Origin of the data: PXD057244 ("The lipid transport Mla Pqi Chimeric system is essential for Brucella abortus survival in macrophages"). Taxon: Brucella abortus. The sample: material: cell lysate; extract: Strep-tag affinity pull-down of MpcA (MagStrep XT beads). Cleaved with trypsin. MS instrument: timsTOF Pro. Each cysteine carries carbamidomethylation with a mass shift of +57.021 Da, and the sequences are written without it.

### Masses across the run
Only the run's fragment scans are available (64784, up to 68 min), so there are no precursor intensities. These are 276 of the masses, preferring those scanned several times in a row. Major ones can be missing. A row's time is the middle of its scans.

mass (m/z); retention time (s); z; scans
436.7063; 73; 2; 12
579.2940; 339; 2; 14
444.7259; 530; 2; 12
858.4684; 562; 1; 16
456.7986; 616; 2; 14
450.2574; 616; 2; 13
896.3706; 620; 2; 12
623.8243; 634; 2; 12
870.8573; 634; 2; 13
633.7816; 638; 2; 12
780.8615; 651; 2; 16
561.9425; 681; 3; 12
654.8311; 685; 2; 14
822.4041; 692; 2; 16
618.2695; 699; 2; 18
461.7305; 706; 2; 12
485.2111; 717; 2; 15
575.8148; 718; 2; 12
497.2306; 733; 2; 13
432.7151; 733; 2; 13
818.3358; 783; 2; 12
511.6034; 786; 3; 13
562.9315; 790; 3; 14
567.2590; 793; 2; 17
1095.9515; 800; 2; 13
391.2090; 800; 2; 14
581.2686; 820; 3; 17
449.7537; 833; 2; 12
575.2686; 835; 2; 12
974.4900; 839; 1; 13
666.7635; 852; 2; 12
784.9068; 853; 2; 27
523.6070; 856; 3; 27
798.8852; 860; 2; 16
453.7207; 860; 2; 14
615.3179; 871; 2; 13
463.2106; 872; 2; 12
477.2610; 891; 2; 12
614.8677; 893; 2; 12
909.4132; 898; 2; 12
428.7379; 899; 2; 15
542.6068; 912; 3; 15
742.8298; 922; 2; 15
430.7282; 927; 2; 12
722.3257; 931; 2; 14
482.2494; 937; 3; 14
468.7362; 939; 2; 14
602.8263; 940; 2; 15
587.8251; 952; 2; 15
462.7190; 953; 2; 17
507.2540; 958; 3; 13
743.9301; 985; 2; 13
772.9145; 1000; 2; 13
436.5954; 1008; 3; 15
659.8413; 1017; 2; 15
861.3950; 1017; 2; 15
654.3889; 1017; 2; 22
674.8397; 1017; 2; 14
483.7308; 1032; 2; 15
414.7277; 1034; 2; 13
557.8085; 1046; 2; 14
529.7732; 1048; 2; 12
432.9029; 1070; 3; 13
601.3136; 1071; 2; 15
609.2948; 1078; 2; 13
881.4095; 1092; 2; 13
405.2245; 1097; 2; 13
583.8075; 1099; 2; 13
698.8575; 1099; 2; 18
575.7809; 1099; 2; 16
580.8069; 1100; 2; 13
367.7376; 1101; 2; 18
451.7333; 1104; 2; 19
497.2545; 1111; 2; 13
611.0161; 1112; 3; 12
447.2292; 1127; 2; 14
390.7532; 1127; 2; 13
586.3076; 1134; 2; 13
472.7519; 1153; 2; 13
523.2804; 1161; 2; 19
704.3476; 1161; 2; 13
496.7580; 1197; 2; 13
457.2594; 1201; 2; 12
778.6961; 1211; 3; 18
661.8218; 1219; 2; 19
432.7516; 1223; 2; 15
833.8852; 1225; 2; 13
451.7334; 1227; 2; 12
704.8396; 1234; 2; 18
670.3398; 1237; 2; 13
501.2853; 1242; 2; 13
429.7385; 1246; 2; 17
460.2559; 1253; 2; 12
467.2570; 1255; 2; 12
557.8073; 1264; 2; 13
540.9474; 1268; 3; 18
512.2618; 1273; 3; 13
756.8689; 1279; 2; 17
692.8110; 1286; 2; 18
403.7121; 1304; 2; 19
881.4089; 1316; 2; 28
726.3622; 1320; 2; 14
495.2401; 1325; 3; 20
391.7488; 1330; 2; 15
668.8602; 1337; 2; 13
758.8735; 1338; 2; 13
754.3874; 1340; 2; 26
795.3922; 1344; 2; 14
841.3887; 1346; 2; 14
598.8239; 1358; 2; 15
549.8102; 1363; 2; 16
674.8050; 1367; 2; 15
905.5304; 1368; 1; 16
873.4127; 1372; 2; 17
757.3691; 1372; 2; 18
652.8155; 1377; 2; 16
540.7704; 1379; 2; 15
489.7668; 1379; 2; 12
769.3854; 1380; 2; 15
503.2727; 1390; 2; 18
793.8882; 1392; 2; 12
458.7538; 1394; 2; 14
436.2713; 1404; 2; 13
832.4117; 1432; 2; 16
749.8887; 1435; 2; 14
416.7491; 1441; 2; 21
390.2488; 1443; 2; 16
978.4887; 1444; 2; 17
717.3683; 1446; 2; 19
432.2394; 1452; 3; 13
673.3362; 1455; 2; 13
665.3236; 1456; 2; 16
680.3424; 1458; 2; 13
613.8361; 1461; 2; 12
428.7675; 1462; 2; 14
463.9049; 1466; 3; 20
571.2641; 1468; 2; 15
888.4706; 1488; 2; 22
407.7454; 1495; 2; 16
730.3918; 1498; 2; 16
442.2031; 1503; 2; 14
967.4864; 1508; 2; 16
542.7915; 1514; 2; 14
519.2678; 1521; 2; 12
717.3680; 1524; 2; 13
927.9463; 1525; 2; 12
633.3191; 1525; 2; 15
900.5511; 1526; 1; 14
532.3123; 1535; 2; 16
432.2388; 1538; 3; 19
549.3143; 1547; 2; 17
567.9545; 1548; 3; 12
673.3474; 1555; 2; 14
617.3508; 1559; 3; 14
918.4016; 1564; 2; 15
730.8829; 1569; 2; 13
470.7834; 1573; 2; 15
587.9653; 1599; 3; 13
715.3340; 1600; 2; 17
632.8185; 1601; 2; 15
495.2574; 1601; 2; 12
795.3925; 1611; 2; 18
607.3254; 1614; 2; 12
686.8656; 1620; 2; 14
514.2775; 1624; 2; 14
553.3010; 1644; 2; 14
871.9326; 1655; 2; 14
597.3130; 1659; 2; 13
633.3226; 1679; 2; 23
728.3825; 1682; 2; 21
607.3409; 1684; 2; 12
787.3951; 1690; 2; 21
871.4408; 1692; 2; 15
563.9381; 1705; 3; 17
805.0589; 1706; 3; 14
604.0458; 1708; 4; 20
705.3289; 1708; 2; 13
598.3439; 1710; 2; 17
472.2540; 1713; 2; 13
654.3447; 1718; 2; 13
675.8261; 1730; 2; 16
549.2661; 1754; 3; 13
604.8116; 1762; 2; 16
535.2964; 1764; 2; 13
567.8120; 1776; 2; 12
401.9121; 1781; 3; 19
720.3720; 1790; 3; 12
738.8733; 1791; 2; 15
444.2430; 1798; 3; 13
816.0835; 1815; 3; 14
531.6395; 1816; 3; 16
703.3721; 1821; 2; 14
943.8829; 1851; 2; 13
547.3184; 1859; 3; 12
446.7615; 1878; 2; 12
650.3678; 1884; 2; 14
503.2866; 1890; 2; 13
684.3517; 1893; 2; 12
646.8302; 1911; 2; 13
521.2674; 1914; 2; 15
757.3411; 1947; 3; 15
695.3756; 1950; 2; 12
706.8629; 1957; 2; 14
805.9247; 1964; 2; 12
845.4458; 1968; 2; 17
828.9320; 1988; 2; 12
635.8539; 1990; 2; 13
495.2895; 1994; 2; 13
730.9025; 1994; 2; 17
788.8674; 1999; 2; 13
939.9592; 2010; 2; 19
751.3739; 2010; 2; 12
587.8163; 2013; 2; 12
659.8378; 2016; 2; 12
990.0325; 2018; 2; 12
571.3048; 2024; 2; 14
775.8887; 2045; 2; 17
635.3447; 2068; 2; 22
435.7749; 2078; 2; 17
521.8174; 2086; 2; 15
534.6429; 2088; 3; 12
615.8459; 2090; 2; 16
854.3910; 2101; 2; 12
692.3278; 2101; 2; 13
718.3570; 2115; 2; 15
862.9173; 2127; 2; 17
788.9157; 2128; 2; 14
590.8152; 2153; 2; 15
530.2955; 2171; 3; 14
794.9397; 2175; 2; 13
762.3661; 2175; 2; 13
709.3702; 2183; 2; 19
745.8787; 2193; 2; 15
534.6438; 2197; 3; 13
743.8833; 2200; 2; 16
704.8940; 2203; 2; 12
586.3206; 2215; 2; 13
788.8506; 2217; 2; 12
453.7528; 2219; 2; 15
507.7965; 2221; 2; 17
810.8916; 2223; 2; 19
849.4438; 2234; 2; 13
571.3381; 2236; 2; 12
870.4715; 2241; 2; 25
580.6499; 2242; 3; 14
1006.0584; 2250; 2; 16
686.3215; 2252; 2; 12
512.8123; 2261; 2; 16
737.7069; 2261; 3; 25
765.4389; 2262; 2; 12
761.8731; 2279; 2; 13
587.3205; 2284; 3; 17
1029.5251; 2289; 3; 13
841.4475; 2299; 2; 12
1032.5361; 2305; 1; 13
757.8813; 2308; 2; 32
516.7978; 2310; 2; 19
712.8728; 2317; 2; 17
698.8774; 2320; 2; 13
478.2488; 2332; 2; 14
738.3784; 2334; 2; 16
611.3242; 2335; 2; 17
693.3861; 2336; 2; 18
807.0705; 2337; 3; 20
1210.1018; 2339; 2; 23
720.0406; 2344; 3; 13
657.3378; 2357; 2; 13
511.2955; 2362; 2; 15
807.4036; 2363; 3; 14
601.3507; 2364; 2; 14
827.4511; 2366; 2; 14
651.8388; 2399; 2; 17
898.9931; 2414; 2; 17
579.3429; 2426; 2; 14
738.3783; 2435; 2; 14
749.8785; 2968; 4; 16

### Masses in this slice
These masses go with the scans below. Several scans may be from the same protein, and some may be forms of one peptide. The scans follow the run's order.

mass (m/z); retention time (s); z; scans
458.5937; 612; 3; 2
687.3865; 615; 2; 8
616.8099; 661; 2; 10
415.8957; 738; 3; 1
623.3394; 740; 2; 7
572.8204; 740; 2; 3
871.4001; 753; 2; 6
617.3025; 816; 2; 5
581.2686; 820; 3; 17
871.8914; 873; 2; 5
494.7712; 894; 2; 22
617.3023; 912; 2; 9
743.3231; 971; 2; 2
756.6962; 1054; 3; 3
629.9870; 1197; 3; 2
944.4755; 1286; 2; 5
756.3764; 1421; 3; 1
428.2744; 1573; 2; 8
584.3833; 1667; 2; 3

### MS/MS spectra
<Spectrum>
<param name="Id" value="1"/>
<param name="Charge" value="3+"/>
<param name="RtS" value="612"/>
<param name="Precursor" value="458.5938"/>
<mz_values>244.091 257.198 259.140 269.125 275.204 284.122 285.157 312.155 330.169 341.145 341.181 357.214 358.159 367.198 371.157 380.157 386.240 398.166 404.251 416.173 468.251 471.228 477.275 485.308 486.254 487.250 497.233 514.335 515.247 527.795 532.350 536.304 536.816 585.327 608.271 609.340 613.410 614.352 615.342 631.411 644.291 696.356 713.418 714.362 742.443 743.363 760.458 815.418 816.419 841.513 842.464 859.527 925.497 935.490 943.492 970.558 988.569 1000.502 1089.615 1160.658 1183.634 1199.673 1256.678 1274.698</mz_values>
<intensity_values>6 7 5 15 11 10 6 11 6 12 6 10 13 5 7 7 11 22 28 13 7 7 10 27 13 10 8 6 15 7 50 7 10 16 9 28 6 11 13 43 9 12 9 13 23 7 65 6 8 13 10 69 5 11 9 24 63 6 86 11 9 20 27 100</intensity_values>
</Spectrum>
Plausible peptides: {"VGGATEVEVKEKK": "high, 99%"}
Protein: Chaperonin GroEL (groEL, P0CB35)
Peak annotations:
257.198	y2-H2O
275.204	y2
285.157	b4
312.155	internal TEV-H2O
330.169	internal TEV
357.214	internal EVK
358.159	internal EVE
386.240	y3-H2O
404.251	y3
485.308	internal VKEK
486.254	internal EVKE
487.250	a6
497.233	b6-H2O
514.335	y4-H2O
515.247	b6
532.350	y4
536.304	y9-H2O²⁺
609.340	y11²⁺
613.410	y5-H2O
631.411	y5
742.443	y6-H2O
743.363	b8
760.458	y6
841.513	y7-H2O
859.527	y7
970.558	y8-H2O
988.569	y8
1089.615	y9
1160.658	y10
1199.673	y11-H2O
1256.678	y12-H2O
1274.698	y12

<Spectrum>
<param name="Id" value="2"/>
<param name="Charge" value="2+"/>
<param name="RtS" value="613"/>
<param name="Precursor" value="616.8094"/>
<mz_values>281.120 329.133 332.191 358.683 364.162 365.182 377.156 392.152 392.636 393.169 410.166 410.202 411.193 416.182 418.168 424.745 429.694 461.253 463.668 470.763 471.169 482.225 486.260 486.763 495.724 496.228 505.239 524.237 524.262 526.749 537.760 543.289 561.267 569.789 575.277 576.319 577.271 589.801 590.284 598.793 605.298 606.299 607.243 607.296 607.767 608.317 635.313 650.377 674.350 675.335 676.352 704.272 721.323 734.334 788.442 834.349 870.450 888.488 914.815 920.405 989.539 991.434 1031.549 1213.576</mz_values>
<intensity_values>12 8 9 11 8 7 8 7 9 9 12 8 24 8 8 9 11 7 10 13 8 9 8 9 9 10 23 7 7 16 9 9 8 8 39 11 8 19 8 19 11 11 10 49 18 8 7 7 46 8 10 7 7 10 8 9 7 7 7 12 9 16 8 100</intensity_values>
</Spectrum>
Plausible peptides: {"ENTTIVDGAGQK": "fairly high, 90%"}
Protein: Chaperonin GroEL (groEL, P0CB35)
Peak annotations:
332.191	y3
486.260	y10-H2O²⁺
486.763	y10-H2O²⁺+i
543.289	y11-H2O²⁺
575.277	y6
674.350	y7
888.488	y9
989.539	y10

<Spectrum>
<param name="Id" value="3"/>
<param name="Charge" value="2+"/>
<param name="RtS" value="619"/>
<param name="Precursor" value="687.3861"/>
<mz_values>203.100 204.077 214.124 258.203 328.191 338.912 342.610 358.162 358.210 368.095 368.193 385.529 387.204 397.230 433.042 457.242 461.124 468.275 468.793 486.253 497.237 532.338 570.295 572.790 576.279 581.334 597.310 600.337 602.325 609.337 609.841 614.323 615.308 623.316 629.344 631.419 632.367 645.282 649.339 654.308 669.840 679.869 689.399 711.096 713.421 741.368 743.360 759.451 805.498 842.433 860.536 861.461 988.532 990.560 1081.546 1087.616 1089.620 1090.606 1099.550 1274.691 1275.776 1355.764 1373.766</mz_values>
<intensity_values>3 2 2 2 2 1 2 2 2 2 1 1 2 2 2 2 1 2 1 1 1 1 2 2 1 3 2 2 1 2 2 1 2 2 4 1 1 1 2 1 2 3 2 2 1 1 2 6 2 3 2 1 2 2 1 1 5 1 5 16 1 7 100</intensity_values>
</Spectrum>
The same neutral mass as scan 1, in a different charge state and at about the same time. The peaks in common include scan 1's b8, y4, y5, y9, y11²⁺ and y12.
Plausible peptides: {"VGGATEVEVKEKK": "high, 99%"}
Protein: Chaperonin GroEL (groEL, P0CB35)
Peak annotations:
368.193	b5-H2O
497.237	b6-H2O
532.338	y4
600.337	y11-H2O²⁺
609.337	y11²⁺
609.841	y11²⁺+i
614.323	b7
629.344	y12-NH3²⁺
631.419	y5
743.360	b8
842.433	b9
1081.546	b11-H2O
1089.620	y9
1099.550	b11
1274.691	y12
1373.766	precursor

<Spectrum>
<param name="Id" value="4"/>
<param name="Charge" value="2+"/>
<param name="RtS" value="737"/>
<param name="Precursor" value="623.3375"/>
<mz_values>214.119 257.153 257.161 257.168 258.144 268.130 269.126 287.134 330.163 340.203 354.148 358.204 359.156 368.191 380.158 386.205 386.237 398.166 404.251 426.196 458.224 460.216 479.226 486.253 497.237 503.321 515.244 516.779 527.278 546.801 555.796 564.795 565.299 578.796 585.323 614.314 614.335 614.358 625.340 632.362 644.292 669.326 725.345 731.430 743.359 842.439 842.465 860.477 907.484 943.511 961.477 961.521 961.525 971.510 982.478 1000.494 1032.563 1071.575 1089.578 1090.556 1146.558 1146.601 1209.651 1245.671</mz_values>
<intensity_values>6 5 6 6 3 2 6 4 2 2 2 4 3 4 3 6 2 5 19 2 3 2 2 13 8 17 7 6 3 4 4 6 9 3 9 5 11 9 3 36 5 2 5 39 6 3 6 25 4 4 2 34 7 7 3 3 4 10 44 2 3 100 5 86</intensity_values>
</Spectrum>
Compared with scan 3, this peptide measures about 128.10 Da lighter. The peaks in common include that scan's b7, b8 and b9. Moved by the same mass: scan 3's y4 to 404.251 (y3 here), y5 to 503.321 (y4 here), y9 to 961.521 (y8 here), y12 to 1146.601 (y11 here).
Plausible peptides: {"VGGATEVEVKEK": "high, 99%"}
Protein: Chaperonin GroEL (groEL, P0CB35)
Peak annotations:
214.119	b3
258.144	y2-H2O
287.134	internal GGAT
359.156	internal GATE
368.191	b5-H2O
386.205	b5
386.237	y3-H2O
404.251	y3
486.253	internal EVKE
497.237	b6-H2O
503.321	y4
515.244	b6
516.779	y9²⁺
564.795	y11-H2O²⁺
565.299	y11-NH3²⁺
614.314	b7
614.335	precursor-H2O²⁺
614.358	y5-H2O
632.362	y5
725.345	b8-H2O
731.430	y6
743.359	b8
842.439	b9
842.465	y7-H2O
860.477	y7
943.511	y8-H2O
961.521	y8
1032.563	y9
1071.575	y10-H2O
1089.578	y10
1146.601	y11
1245.671	precursor

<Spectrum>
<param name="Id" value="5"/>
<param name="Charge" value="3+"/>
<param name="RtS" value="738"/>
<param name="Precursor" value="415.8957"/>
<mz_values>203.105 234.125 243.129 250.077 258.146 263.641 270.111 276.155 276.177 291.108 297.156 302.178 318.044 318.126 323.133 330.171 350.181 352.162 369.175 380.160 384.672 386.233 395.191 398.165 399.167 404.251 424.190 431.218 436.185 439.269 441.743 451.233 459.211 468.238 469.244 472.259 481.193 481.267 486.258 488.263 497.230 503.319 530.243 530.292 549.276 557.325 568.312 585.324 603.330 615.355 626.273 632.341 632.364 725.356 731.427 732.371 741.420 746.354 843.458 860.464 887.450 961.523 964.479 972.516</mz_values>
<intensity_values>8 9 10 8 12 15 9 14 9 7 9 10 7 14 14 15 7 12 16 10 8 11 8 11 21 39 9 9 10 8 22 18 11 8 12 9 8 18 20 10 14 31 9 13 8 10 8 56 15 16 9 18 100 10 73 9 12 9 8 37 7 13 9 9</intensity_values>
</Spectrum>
The same neutral mass as scan 4, at another charge and at about the same time. The peaks in common include scan 4's y3, y4, y5, y6, y7 and y8.
Plausible peptides: {"VGGATEVEVKEK": "high, 99%"}
Protein: Chaperonin GroEL (groEL, P0CB35)
Peak annotations:
258.146	y2-H2O
276.155	y2
386.233	y3-H2O
404.251	y3
459.211	internal TEVE
472.259	y8-H2O²⁺
481.267	y8²⁺
486.258	internal EVKE
497.230	b6-H2O
503.319	y4
632.364	y5
725.356	b8-H2O
731.427	y6
843.458	y7-NH3
860.464	y7
961.523	y8

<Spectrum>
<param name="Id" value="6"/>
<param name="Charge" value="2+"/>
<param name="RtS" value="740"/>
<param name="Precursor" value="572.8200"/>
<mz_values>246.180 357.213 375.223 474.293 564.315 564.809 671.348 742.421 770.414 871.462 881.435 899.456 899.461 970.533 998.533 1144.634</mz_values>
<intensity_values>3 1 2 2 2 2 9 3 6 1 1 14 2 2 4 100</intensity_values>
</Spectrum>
Plausible peptides: {"RVGGATEVEVK": "fairly high, 90%"}
Protein: Chaperonin GroEL (groEL, P0CB35)
Peak annotations:
246.180	y2
357.213	y3-H2O
375.223	y3
474.293	y4
671.348	b7
742.421	a8
770.414	b8
871.462	a9
899.456	b9
970.533	a10
998.533	b10
1144.634	precursor

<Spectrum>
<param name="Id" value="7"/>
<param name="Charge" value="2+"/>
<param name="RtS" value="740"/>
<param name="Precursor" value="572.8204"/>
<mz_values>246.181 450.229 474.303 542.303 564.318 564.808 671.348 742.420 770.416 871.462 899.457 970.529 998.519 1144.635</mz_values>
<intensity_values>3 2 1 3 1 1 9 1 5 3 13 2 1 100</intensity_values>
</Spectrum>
Same precursor as scan 6 and at about the same time. Recurring here: that scan's b7, b8, b9, b10 and y2.
Plausible peptides: {"RVGGATEVEVK": "high, 99%"}
Protein: Chaperonin GroEL (groEL, P0CB35)
Peak annotations:
246.181	y2
450.229	b9²⁺
542.303	b6
671.348	b7
742.420	a8
770.416	b8
871.462	y9-H2O
899.457	b9
970.529	y10-H2O
998.519	b10
1144.635	precursor

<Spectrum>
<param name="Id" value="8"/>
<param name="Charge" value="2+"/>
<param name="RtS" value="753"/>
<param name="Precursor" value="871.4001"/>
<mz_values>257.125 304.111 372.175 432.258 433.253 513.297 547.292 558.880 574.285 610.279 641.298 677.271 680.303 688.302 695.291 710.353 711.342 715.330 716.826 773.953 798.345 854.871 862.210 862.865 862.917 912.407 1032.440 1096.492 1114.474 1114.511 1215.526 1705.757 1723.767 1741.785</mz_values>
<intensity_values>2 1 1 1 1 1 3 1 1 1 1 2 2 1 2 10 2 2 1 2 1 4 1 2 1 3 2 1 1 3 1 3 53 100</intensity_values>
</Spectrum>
Plausible peptides: {"QQIEETTSDYDREK": "fairly high, 90%"}
Protein: Chaperonin GroEL (groEL, P0CB35)
Peak annotations:
257.125	b2
432.258	y3
547.292	y4
610.279	b5-H2O
710.353	y5
711.342	b6-H2O
798.345	b13²⁺
912.407	y7
1032.440	b9
1096.492	y9-H2O
1114.511	y9
1741.785	precursor

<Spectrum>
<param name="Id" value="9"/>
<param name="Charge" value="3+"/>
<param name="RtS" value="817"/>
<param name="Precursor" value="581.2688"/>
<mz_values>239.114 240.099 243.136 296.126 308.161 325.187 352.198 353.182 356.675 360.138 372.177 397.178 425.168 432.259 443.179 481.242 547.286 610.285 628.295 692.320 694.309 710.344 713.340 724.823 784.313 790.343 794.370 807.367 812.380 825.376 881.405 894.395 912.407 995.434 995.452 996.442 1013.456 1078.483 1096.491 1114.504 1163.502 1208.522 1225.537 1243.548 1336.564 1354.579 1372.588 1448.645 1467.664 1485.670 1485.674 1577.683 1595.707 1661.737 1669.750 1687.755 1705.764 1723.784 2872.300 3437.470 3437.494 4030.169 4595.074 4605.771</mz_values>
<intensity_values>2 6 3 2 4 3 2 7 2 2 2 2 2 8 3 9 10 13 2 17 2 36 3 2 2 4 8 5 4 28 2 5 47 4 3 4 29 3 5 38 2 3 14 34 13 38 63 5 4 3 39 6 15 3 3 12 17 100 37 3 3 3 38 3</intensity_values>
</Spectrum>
Same neutral mass as scan 8, in a different charge state. Recurring here: scan 8's y3, y4, y5, y7 and y9.
Plausible peptides: {"QQIEETTSDYDREK": "high, 99%"}
Protein: Chaperonin GroEL (groEL, P0CB35)
Peak annotations:
239.114	b2-H2O
240.099	b2-NH3
243.136	internal IE
352.198	b3-H2O
353.182	b3-NH3
360.138	internal EET
372.177	internal IEE
432.259	y3
481.242	b4-H2O
547.286	y4
610.285	b5-H2O
628.295	b5
710.344	y5
724.823	b12-H2O²⁺
807.367	y13²⁺
812.380	b7-H2O
825.376	y6
894.395	y7-H2O
912.407	y7
1013.456	y8
1096.491	y9-H2O
1114.504	y9
1225.537	y10-H2O
1243.548	y10
1354.579	y11-H2O
1372.588	y11
1448.645	b12-H2O
1467.664	y12-H2O
1485.670	y12
1577.683	b13-H2O

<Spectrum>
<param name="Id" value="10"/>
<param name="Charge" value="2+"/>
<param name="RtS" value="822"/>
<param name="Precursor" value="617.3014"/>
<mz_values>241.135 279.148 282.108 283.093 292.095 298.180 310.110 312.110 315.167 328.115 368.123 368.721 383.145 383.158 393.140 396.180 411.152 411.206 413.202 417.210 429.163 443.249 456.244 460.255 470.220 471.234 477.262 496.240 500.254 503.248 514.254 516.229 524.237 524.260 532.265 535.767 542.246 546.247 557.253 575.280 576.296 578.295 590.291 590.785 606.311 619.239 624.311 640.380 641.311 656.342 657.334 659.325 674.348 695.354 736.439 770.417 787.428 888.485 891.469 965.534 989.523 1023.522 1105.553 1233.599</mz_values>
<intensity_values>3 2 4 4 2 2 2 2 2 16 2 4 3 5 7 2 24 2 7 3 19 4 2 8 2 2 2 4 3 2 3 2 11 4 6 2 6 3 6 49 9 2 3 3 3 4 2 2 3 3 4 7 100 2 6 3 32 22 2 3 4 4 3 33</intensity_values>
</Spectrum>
Relative to scan 2, the neutral mass is about 0.98 Da heavier. Recurring here: that scan's y6, y7, y9 and y10.
Plausible peptides: {"EN[Deamidated]TTIVDGAGQK": "high, 98%"}
Protein: Chaperonin GroEL (groEL, P0CB35)
Peak annotations:
315.167	y3-NH3
328.115	b3-H2O
429.163	b4-H2O
460.255	y5
542.246	b5-H2O
575.280	y6
641.311	b6-H2O
656.342	y7-H2O
659.325	b6
674.348	y7
770.417	y8-NH3
787.428	y8
888.485	y9
989.523	y10
1233.599	precursor

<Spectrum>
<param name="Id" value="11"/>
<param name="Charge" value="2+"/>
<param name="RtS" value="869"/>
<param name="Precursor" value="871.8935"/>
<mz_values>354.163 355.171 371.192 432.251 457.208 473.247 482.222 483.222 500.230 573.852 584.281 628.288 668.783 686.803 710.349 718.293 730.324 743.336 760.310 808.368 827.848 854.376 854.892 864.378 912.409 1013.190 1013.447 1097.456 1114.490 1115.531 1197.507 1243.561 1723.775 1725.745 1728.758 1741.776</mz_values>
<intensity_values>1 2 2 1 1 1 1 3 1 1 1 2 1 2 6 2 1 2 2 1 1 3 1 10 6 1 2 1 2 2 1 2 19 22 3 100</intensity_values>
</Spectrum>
Plausible peptides: {"QQ[Deamidated]IEETTSDYDREK": "low, 50%", "Q[Deamidated]QIEETTSDYDREK": "low, 40%"}
The fragments leave the site open.
Protein: Chaperonin GroEL (groEL, P0CB35)
Peak annotations under the best match:
354.163	b3-NH3
371.192	b3
432.251	y3
482.222	b4-H2O
500.230	b4
686.803	y11²⁺
710.349	y5
730.324	b6
743.336	y12²⁺
912.409	y7
1013.447	y8
1097.456	y9-NH3
1114.490	y9
1243.561	y10

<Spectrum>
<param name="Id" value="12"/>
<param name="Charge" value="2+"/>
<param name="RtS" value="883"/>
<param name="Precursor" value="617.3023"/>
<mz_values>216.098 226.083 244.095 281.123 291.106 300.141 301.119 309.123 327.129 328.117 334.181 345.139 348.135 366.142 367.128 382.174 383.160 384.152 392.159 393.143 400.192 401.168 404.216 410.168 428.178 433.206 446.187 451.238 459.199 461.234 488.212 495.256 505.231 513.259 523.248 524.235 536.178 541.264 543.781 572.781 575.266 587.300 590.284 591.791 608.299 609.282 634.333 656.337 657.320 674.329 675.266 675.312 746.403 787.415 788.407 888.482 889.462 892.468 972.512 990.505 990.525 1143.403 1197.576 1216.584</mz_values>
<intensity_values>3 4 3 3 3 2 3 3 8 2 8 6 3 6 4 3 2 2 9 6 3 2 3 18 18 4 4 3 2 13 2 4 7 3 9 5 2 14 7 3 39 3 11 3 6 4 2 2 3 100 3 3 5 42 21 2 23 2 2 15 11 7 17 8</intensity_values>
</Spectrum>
Plausible peptides: {"ENTTIVDGAGQ[Deamidated]K": "fairly high, 85%"}
Protein: Chaperonin GroEL (groEL, P0CB35)
Peak annotations:
216.098	a2
226.083	b2-H2O
244.095	b2
327.129	b3-H2O
328.117	b3-NH3
345.139	b3
404.216	y4
428.178	b4-H2O
446.187	b4
461.234	y5
541.264	b5-H2O
543.781	y11-H2O²⁺
608.299	precursor-H2O²⁺
657.320	y7-H2O
788.407	y8
889.462	y9
972.512	y10-H2O
990.505	y10

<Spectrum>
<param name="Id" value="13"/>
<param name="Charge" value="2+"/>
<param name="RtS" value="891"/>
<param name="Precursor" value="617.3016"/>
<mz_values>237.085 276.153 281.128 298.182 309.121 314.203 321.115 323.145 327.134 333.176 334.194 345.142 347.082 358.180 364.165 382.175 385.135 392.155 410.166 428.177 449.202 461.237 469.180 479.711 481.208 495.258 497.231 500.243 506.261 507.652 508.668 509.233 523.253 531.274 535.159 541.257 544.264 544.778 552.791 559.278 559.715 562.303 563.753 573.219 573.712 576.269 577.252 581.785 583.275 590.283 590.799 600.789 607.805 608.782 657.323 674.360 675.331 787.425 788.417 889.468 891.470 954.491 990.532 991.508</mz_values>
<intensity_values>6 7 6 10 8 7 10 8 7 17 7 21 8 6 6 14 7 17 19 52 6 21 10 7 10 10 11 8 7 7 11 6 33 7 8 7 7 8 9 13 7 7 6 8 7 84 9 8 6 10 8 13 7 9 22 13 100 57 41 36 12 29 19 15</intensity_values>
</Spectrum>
The same precursor as scan 12 and at about the same time. Recurring here: that scan's b3, y5, y8 and y9.
Plausible peptides: {"ENTTIVDGAGQ[Deamidated]K": "high, 98%"}
Protein: Chaperonin GroEL (groEL, P0CB35)
Peak annotations:
276.153	y2
327.134	b3-H2O
333.176	y3
345.142	b3
428.177	b4-H2O
461.237	y5
541.257	b5-H2O
544.264	y11-NH3²⁺
552.791	y11²⁺
559.278	b5
576.269	y6
608.782	precursor-NH3²⁺
657.323	y7-H2O
675.331	y7
788.417	y8
889.468	y9

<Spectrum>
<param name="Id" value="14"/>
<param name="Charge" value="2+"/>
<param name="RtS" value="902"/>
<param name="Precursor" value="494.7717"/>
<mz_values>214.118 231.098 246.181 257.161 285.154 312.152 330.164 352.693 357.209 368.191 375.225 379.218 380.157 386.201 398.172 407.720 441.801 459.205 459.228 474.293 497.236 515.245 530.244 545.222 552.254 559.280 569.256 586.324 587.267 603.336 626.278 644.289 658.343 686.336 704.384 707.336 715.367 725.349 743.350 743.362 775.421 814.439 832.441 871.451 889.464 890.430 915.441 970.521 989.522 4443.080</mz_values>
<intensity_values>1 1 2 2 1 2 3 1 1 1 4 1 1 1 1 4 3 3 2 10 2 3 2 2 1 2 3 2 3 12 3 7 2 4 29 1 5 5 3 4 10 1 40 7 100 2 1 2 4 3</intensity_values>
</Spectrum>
Relative to scan 6, this peptide measures about 156.10 Da lighter. The peaks in common include that scan's y2, y3 and y4. Moved by the same mass: that scan's b7 to 515.245 (b6 here), b9 to 743.362 (b8 here).
Plausible peptides: {"VGGATEVEVK": "high, 99%"}
Protein: Chaperonin GroEL (groEL, P0CB35)
Peak annotations:
214.118	b3
231.098	internal TE
246.181	y2
257.161	a4
285.154	b4
330.164	internal TEV
352.693	y6²⁺
357.209	y3-H2O
368.191	b5-H2O
375.225	y3
386.201	b5
407.720	y8-H2O²⁺
459.205	internal TEVE
474.293	y4
497.236	b6-H2O
515.245	b6
603.336	y5
704.384	y6
715.367	a8
725.349	b8-H2O
743.362	b8
775.421	y7
814.439	y8-H2O
832.441	y8
871.451	y9-H2O
889.464	y9

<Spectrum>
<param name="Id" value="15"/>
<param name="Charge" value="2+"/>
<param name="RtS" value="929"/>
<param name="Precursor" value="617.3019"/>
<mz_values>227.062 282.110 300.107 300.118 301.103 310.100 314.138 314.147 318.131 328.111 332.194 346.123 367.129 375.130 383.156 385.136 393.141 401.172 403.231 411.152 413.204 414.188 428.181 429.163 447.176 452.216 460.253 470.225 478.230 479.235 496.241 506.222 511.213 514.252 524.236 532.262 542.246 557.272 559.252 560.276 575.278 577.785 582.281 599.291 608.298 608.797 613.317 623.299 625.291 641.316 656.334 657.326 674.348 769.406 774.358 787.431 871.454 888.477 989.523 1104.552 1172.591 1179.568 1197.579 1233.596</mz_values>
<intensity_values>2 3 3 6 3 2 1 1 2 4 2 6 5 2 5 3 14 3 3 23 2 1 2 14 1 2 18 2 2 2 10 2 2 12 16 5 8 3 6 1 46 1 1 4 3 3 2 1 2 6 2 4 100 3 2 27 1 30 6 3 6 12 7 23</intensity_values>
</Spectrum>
The same precursor as scan 10, but 2 min later. The peaks in common include that scan's y5, y6, y7, y8, y9 and y10.
Plausible peptides: {"EN[Deamidated]TTIVDGAGQK": "high, 98%"}
Protein: Chaperonin GroEL (groEL, P0CB35)
Peak annotations:
227.062	b2-H2O
314.147	internal GAGQ
318.131	a3
328.111	b3-H2O
332.194	y3
346.123	b3
403.231	y4
429.163	b4-H2O
447.176	b4
460.253	y5
542.246	b5-H2O
557.272	y6-H2O
575.278	y6
608.298	precursor-H2O²⁺
608.797	precursor-NH3²⁺
641.316	b6-H2O
656.334	y7-H2O
657.326	y7-NH3
674.348	y7
774.358	b7
787.431	y8
871.454	y9-NH3
888.477	y9
989.523	y10
1104.552	y11
1233.596	precursor

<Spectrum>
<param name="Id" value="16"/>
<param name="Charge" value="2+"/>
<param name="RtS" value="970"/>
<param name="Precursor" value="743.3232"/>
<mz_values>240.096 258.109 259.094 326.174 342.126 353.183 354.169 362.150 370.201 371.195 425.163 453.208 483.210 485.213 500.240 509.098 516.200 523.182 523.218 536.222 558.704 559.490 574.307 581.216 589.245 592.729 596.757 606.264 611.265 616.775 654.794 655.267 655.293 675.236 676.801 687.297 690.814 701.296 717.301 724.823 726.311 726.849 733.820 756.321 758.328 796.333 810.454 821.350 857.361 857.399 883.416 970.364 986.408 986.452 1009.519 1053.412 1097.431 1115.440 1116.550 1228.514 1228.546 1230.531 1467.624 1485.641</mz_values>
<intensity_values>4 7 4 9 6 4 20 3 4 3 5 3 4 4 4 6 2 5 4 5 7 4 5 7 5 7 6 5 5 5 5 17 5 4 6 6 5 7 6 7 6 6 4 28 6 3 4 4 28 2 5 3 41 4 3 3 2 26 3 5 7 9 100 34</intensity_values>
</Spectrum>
Plausible peptides: {"QQ[Deamidated]IEETTSDYDR": "medium, 70%", "Q[Deamidated]QIEETTSDYDR": "very low, 30%"}
The fragments leave the site open.
Protein: Chaperonin GroEL (groEL, P0CB35)
Peak annotations under the best match:
240.096	b2-H2O
258.109	b2
353.183	b3-H2O
354.169	b3-NH3
371.195	b3
453.208	y3
483.210	b4-NH3
500.240	b4
606.264	y10-NH3²⁺
611.265	b5-H2O
655.267	y5
756.321	y6
857.361	y7
986.408	y8
1097.431	y9-H2O
1115.440	y9
1228.546	y10
1485.641	precursor

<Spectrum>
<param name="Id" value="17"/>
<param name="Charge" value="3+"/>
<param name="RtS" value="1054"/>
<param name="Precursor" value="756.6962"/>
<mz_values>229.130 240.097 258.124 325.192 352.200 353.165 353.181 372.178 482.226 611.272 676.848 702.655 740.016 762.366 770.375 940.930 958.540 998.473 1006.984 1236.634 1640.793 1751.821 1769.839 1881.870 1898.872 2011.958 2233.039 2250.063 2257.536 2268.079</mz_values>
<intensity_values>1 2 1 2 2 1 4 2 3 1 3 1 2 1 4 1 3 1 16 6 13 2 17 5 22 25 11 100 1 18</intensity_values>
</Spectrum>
Against scan 8, the neutral mass is about 526.28 Da heavier. Moved by the same mass: scan 8's y3 to 958.540 (y7 here), y5 to 1236.634 (y9 here), y9 to 1640.793 (y13 here).
Plausible peptides: {"QQIEETTSDYDREKLQER": "fairly high, 90%"}
Protein: Chaperonin GroEL (groEL, P0CB35)
Peak annotations:
229.130	a2
240.097	b2-NH3
352.200	b3-H2O
353.181	b3-NH3
372.178	internal IEE
482.226	b4-NH3
611.272	b5-NH3
770.375	y12²⁺
940.930	y15-H2O²⁺
958.540	y7
1236.634	y9
1640.793	y13
1751.821	y14-H2O
1769.839	y14
1898.872	y15
2011.958	y16
2268.079	precursor

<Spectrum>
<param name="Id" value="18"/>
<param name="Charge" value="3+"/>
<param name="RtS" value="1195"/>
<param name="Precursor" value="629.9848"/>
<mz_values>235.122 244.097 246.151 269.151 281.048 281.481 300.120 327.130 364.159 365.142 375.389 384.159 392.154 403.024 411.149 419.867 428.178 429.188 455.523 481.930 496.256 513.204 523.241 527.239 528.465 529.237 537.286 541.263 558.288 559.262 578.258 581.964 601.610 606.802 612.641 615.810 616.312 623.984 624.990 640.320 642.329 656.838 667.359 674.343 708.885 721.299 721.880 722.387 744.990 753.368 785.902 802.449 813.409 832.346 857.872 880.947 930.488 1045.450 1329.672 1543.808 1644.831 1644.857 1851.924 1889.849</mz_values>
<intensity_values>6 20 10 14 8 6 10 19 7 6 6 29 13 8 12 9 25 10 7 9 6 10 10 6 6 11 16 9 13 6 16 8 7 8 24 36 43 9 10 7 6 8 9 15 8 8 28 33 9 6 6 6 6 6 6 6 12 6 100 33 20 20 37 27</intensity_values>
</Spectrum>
Relative to scan 2, the neutral mass is about 655.33 Da heavier. Moved by the same mass: scan 2's y7 to 1329.672 (y13 here), y9 to 1543.808 (y15 here), y10 to 1644.857 (y16 here).
Plausible peptides: {"ENTTIVDGAGQKAEIDAR": "high, 99%"}
Protein: Chaperonin GroEL (groEL, P0CB35)
Peak annotations:
244.097	b2
327.130	b3-H2O
428.178	b4-H2O
541.263	b5-H2O
558.288	y11²⁺
559.262	b5
606.802	y12-H2O²⁺
615.810	y12²⁺
616.312	y12²⁺+i
623.984	precursor-H2O³⁺
640.320	b6-H2O
656.838	y13-NH3²⁺
674.343	y6
721.880	y14²⁺
722.387	y14²⁺+i
802.449	y7
930.488	y8
1329.672	y13
1543.808	y15
1644.857	y16

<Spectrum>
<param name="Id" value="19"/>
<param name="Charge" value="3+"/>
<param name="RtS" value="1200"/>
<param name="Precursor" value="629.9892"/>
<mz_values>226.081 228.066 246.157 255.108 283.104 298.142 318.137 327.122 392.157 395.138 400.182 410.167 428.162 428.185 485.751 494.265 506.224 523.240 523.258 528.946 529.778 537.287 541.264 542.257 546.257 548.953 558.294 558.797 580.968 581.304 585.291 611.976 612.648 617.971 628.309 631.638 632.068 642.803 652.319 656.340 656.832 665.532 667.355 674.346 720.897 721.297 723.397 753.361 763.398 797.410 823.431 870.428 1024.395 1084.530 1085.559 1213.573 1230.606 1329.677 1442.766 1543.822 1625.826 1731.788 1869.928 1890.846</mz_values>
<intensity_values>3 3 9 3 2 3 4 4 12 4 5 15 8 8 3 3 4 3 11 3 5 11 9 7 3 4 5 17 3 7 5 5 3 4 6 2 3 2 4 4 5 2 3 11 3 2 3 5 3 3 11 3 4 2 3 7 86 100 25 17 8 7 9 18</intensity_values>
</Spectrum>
The same precursor as scan 18 and at about the same time. Shared peaks include scan 18's y6, y11²⁺, y13 and y15.
Plausible peptides: {"ENTTIVDGAGQKAEIDAR": "high, 99%"}
Protein: Chaperonin GroEL (groEL, P0CB35)
Peak annotations:
226.081	b2-H2O
246.157	y2
485.751	y9-NH3²⁺
494.265	y9²⁺
529.778	y10²⁺
541.264	b5-H2O
548.953	y16³⁺
558.294	y11²⁺
656.340	y6-H2O
656.832	y13-NH3²⁺
674.346	y6
763.398	y15-H2O²⁺
1213.573	y12-NH3
1230.606	y12
1329.677	y13
1442.766	y14
1543.822	y15

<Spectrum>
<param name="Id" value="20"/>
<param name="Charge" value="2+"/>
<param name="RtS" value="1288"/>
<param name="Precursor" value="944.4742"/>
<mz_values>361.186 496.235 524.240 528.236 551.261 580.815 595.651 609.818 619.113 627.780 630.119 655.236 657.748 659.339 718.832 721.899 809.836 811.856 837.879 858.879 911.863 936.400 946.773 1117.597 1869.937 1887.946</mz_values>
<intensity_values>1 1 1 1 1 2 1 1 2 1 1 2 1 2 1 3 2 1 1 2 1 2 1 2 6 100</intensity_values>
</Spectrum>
Plausible peptides: {"ENTTIVDGAGQKAEIDAR": "low, 60%"}
Protein: Chaperonin GroEL (groEL, P0CB35), if the peptide is right
Peak annotations:
361.186	y3
1887.946	precursor

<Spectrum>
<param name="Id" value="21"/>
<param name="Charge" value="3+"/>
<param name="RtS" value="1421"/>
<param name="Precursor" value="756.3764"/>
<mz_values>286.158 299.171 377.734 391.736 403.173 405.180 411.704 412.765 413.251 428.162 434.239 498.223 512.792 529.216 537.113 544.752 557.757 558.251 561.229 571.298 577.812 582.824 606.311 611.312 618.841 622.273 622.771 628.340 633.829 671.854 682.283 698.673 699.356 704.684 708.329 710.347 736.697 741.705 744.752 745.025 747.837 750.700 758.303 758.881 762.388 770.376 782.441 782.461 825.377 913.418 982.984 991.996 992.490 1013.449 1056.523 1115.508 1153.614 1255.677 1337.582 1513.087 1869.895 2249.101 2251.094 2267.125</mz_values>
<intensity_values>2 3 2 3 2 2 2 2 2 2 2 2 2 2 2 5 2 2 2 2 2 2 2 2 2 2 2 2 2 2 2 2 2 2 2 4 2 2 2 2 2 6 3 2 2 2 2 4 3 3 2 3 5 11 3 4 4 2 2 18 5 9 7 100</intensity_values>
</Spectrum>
Relative to scan 9, this peptide measures about 525.32 Da heavier. The peaks in common include that scan's y5, y6 and y8. Shifted by that mass: that scan's b5 to 1153.614 (b10 here).
Plausible peptides: {"VGQIKQQIEETTSDYDREK": "fairly high, 90%"}
Protein: Chaperonin GroEL (groEL, P0CB35)
Peak annotations:
299.171	internal GQI
391.736	b7²⁺
498.223	y8-H2O²⁺
512.792	b9²⁺
557.757	y9²⁺
618.841	b11-H2O²⁺
622.273	y10²⁺
622.771	y10²⁺+i
710.347	y5
750.700	precursor-NH3³⁺
770.376	b14-H2O²⁺
782.461	b7
825.377	y6
982.984	y16-H2O²⁺
991.996	y16²⁺
992.490	y16²⁺+i
1013.449	y8
1153.614	b10
1869.895	y15
2267.125	precursor

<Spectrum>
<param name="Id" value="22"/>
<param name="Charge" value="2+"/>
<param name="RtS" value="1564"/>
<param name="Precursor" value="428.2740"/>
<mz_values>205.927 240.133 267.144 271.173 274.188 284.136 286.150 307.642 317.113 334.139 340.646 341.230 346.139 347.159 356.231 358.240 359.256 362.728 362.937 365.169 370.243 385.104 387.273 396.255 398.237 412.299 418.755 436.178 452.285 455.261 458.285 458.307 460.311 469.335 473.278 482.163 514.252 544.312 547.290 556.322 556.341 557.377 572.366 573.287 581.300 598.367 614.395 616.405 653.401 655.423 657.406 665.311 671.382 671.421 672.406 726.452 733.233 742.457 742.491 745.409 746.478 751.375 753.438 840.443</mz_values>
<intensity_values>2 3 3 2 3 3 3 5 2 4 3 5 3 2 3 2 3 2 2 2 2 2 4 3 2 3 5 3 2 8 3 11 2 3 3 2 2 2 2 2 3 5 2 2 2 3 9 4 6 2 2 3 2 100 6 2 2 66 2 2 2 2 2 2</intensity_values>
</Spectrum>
Plausible peptides: {"LAGGVAVIR": "high, 99%"}
Protein: Chaperonin GroEL (groEL, P0CB35)
Peak annotations:
271.173	y2-NH3
370.243	y3-NH3
387.273	y3
398.237	b5
458.307	y4
557.377	y5
614.395	y6
671.421	y7
742.457	y8

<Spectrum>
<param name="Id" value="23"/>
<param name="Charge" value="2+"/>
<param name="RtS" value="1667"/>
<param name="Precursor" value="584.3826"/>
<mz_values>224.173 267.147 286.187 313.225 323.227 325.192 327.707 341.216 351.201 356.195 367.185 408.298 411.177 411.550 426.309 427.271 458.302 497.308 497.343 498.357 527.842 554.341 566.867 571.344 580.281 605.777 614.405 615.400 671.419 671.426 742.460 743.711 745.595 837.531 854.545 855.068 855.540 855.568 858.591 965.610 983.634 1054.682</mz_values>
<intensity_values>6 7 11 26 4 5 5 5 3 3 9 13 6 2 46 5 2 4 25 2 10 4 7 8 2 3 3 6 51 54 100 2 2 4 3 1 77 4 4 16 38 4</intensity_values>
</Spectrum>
Compared with scan 22, the neutral mass is about 312.22 Da heavier. Shared peaks include scan 22's y4, y6, y7 and y8.
Plausible peptides: {"LAKLAGGVAVIR": "high, 99%"}
Protein: Chaperonin GroEL (groEL, P0CB35)
Peak annotations:
313.225	b3
327.707	y7-NH3²⁺
408.298	b4-H2O
426.309	b4
458.302	y4
497.343	b5
527.842	y11²⁺
614.405	y6
671.419	y7
742.460	y8
855.540	y9
983.634	y10
1054.682	y11

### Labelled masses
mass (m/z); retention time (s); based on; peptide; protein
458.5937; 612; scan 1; VGGATEVEVKEKK; groEL
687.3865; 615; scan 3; VGGATEVEVKEKK; groEL
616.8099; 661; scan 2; ENTTIVDGAGQK; groEL
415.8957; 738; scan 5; VGGATEVEVKEK; groEL
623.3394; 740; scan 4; VGGATEVEVKEK; groEL
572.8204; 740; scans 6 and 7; RVGGATEVEVK; groEL
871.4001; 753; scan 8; QQIEETTSDYDREK; groEL
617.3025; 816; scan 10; EN[Deamidated]TTIVDGAGQK; groEL
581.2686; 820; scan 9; QQIEETTSDYDREK; groEL
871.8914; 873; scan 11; QQ[Deamidated]IEETTSDYDREK (site uncertain); groEL
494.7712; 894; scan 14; VGGATEVEVK; groEL
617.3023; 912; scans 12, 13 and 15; EN[Deamidated]TTIVDGAGQK; groEL
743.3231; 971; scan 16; QQ[Deamidated]IEETTSDYDR (site uncertain); groEL
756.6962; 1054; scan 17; QQIEETTSDYDREKLQER; groEL
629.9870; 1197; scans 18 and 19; ENTTIVDGAGQKAEIDAR; groEL
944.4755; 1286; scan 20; ENTTIVDGAGQKAEIDAR (uncertain); groEL, if the peptide is right
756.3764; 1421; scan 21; VGQIKQQIEETTSDYDREK; groEL
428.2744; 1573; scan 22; LAGGVAVIR; groEL
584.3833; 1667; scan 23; LAKLAGGVAVIR; groEL

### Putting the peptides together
- Scans 1, 2, 3, 4, 5, 6, 7, 8, 9, 10, 11, 12, 13, 14, 15, 16, 17, 18, 19, 21, 22 and 23: 12 peptides of Chaperonin GroEL (groEL, P0CB35). These scans cover residues 328-393 of its 546 residues. Scan 20 may belong here too.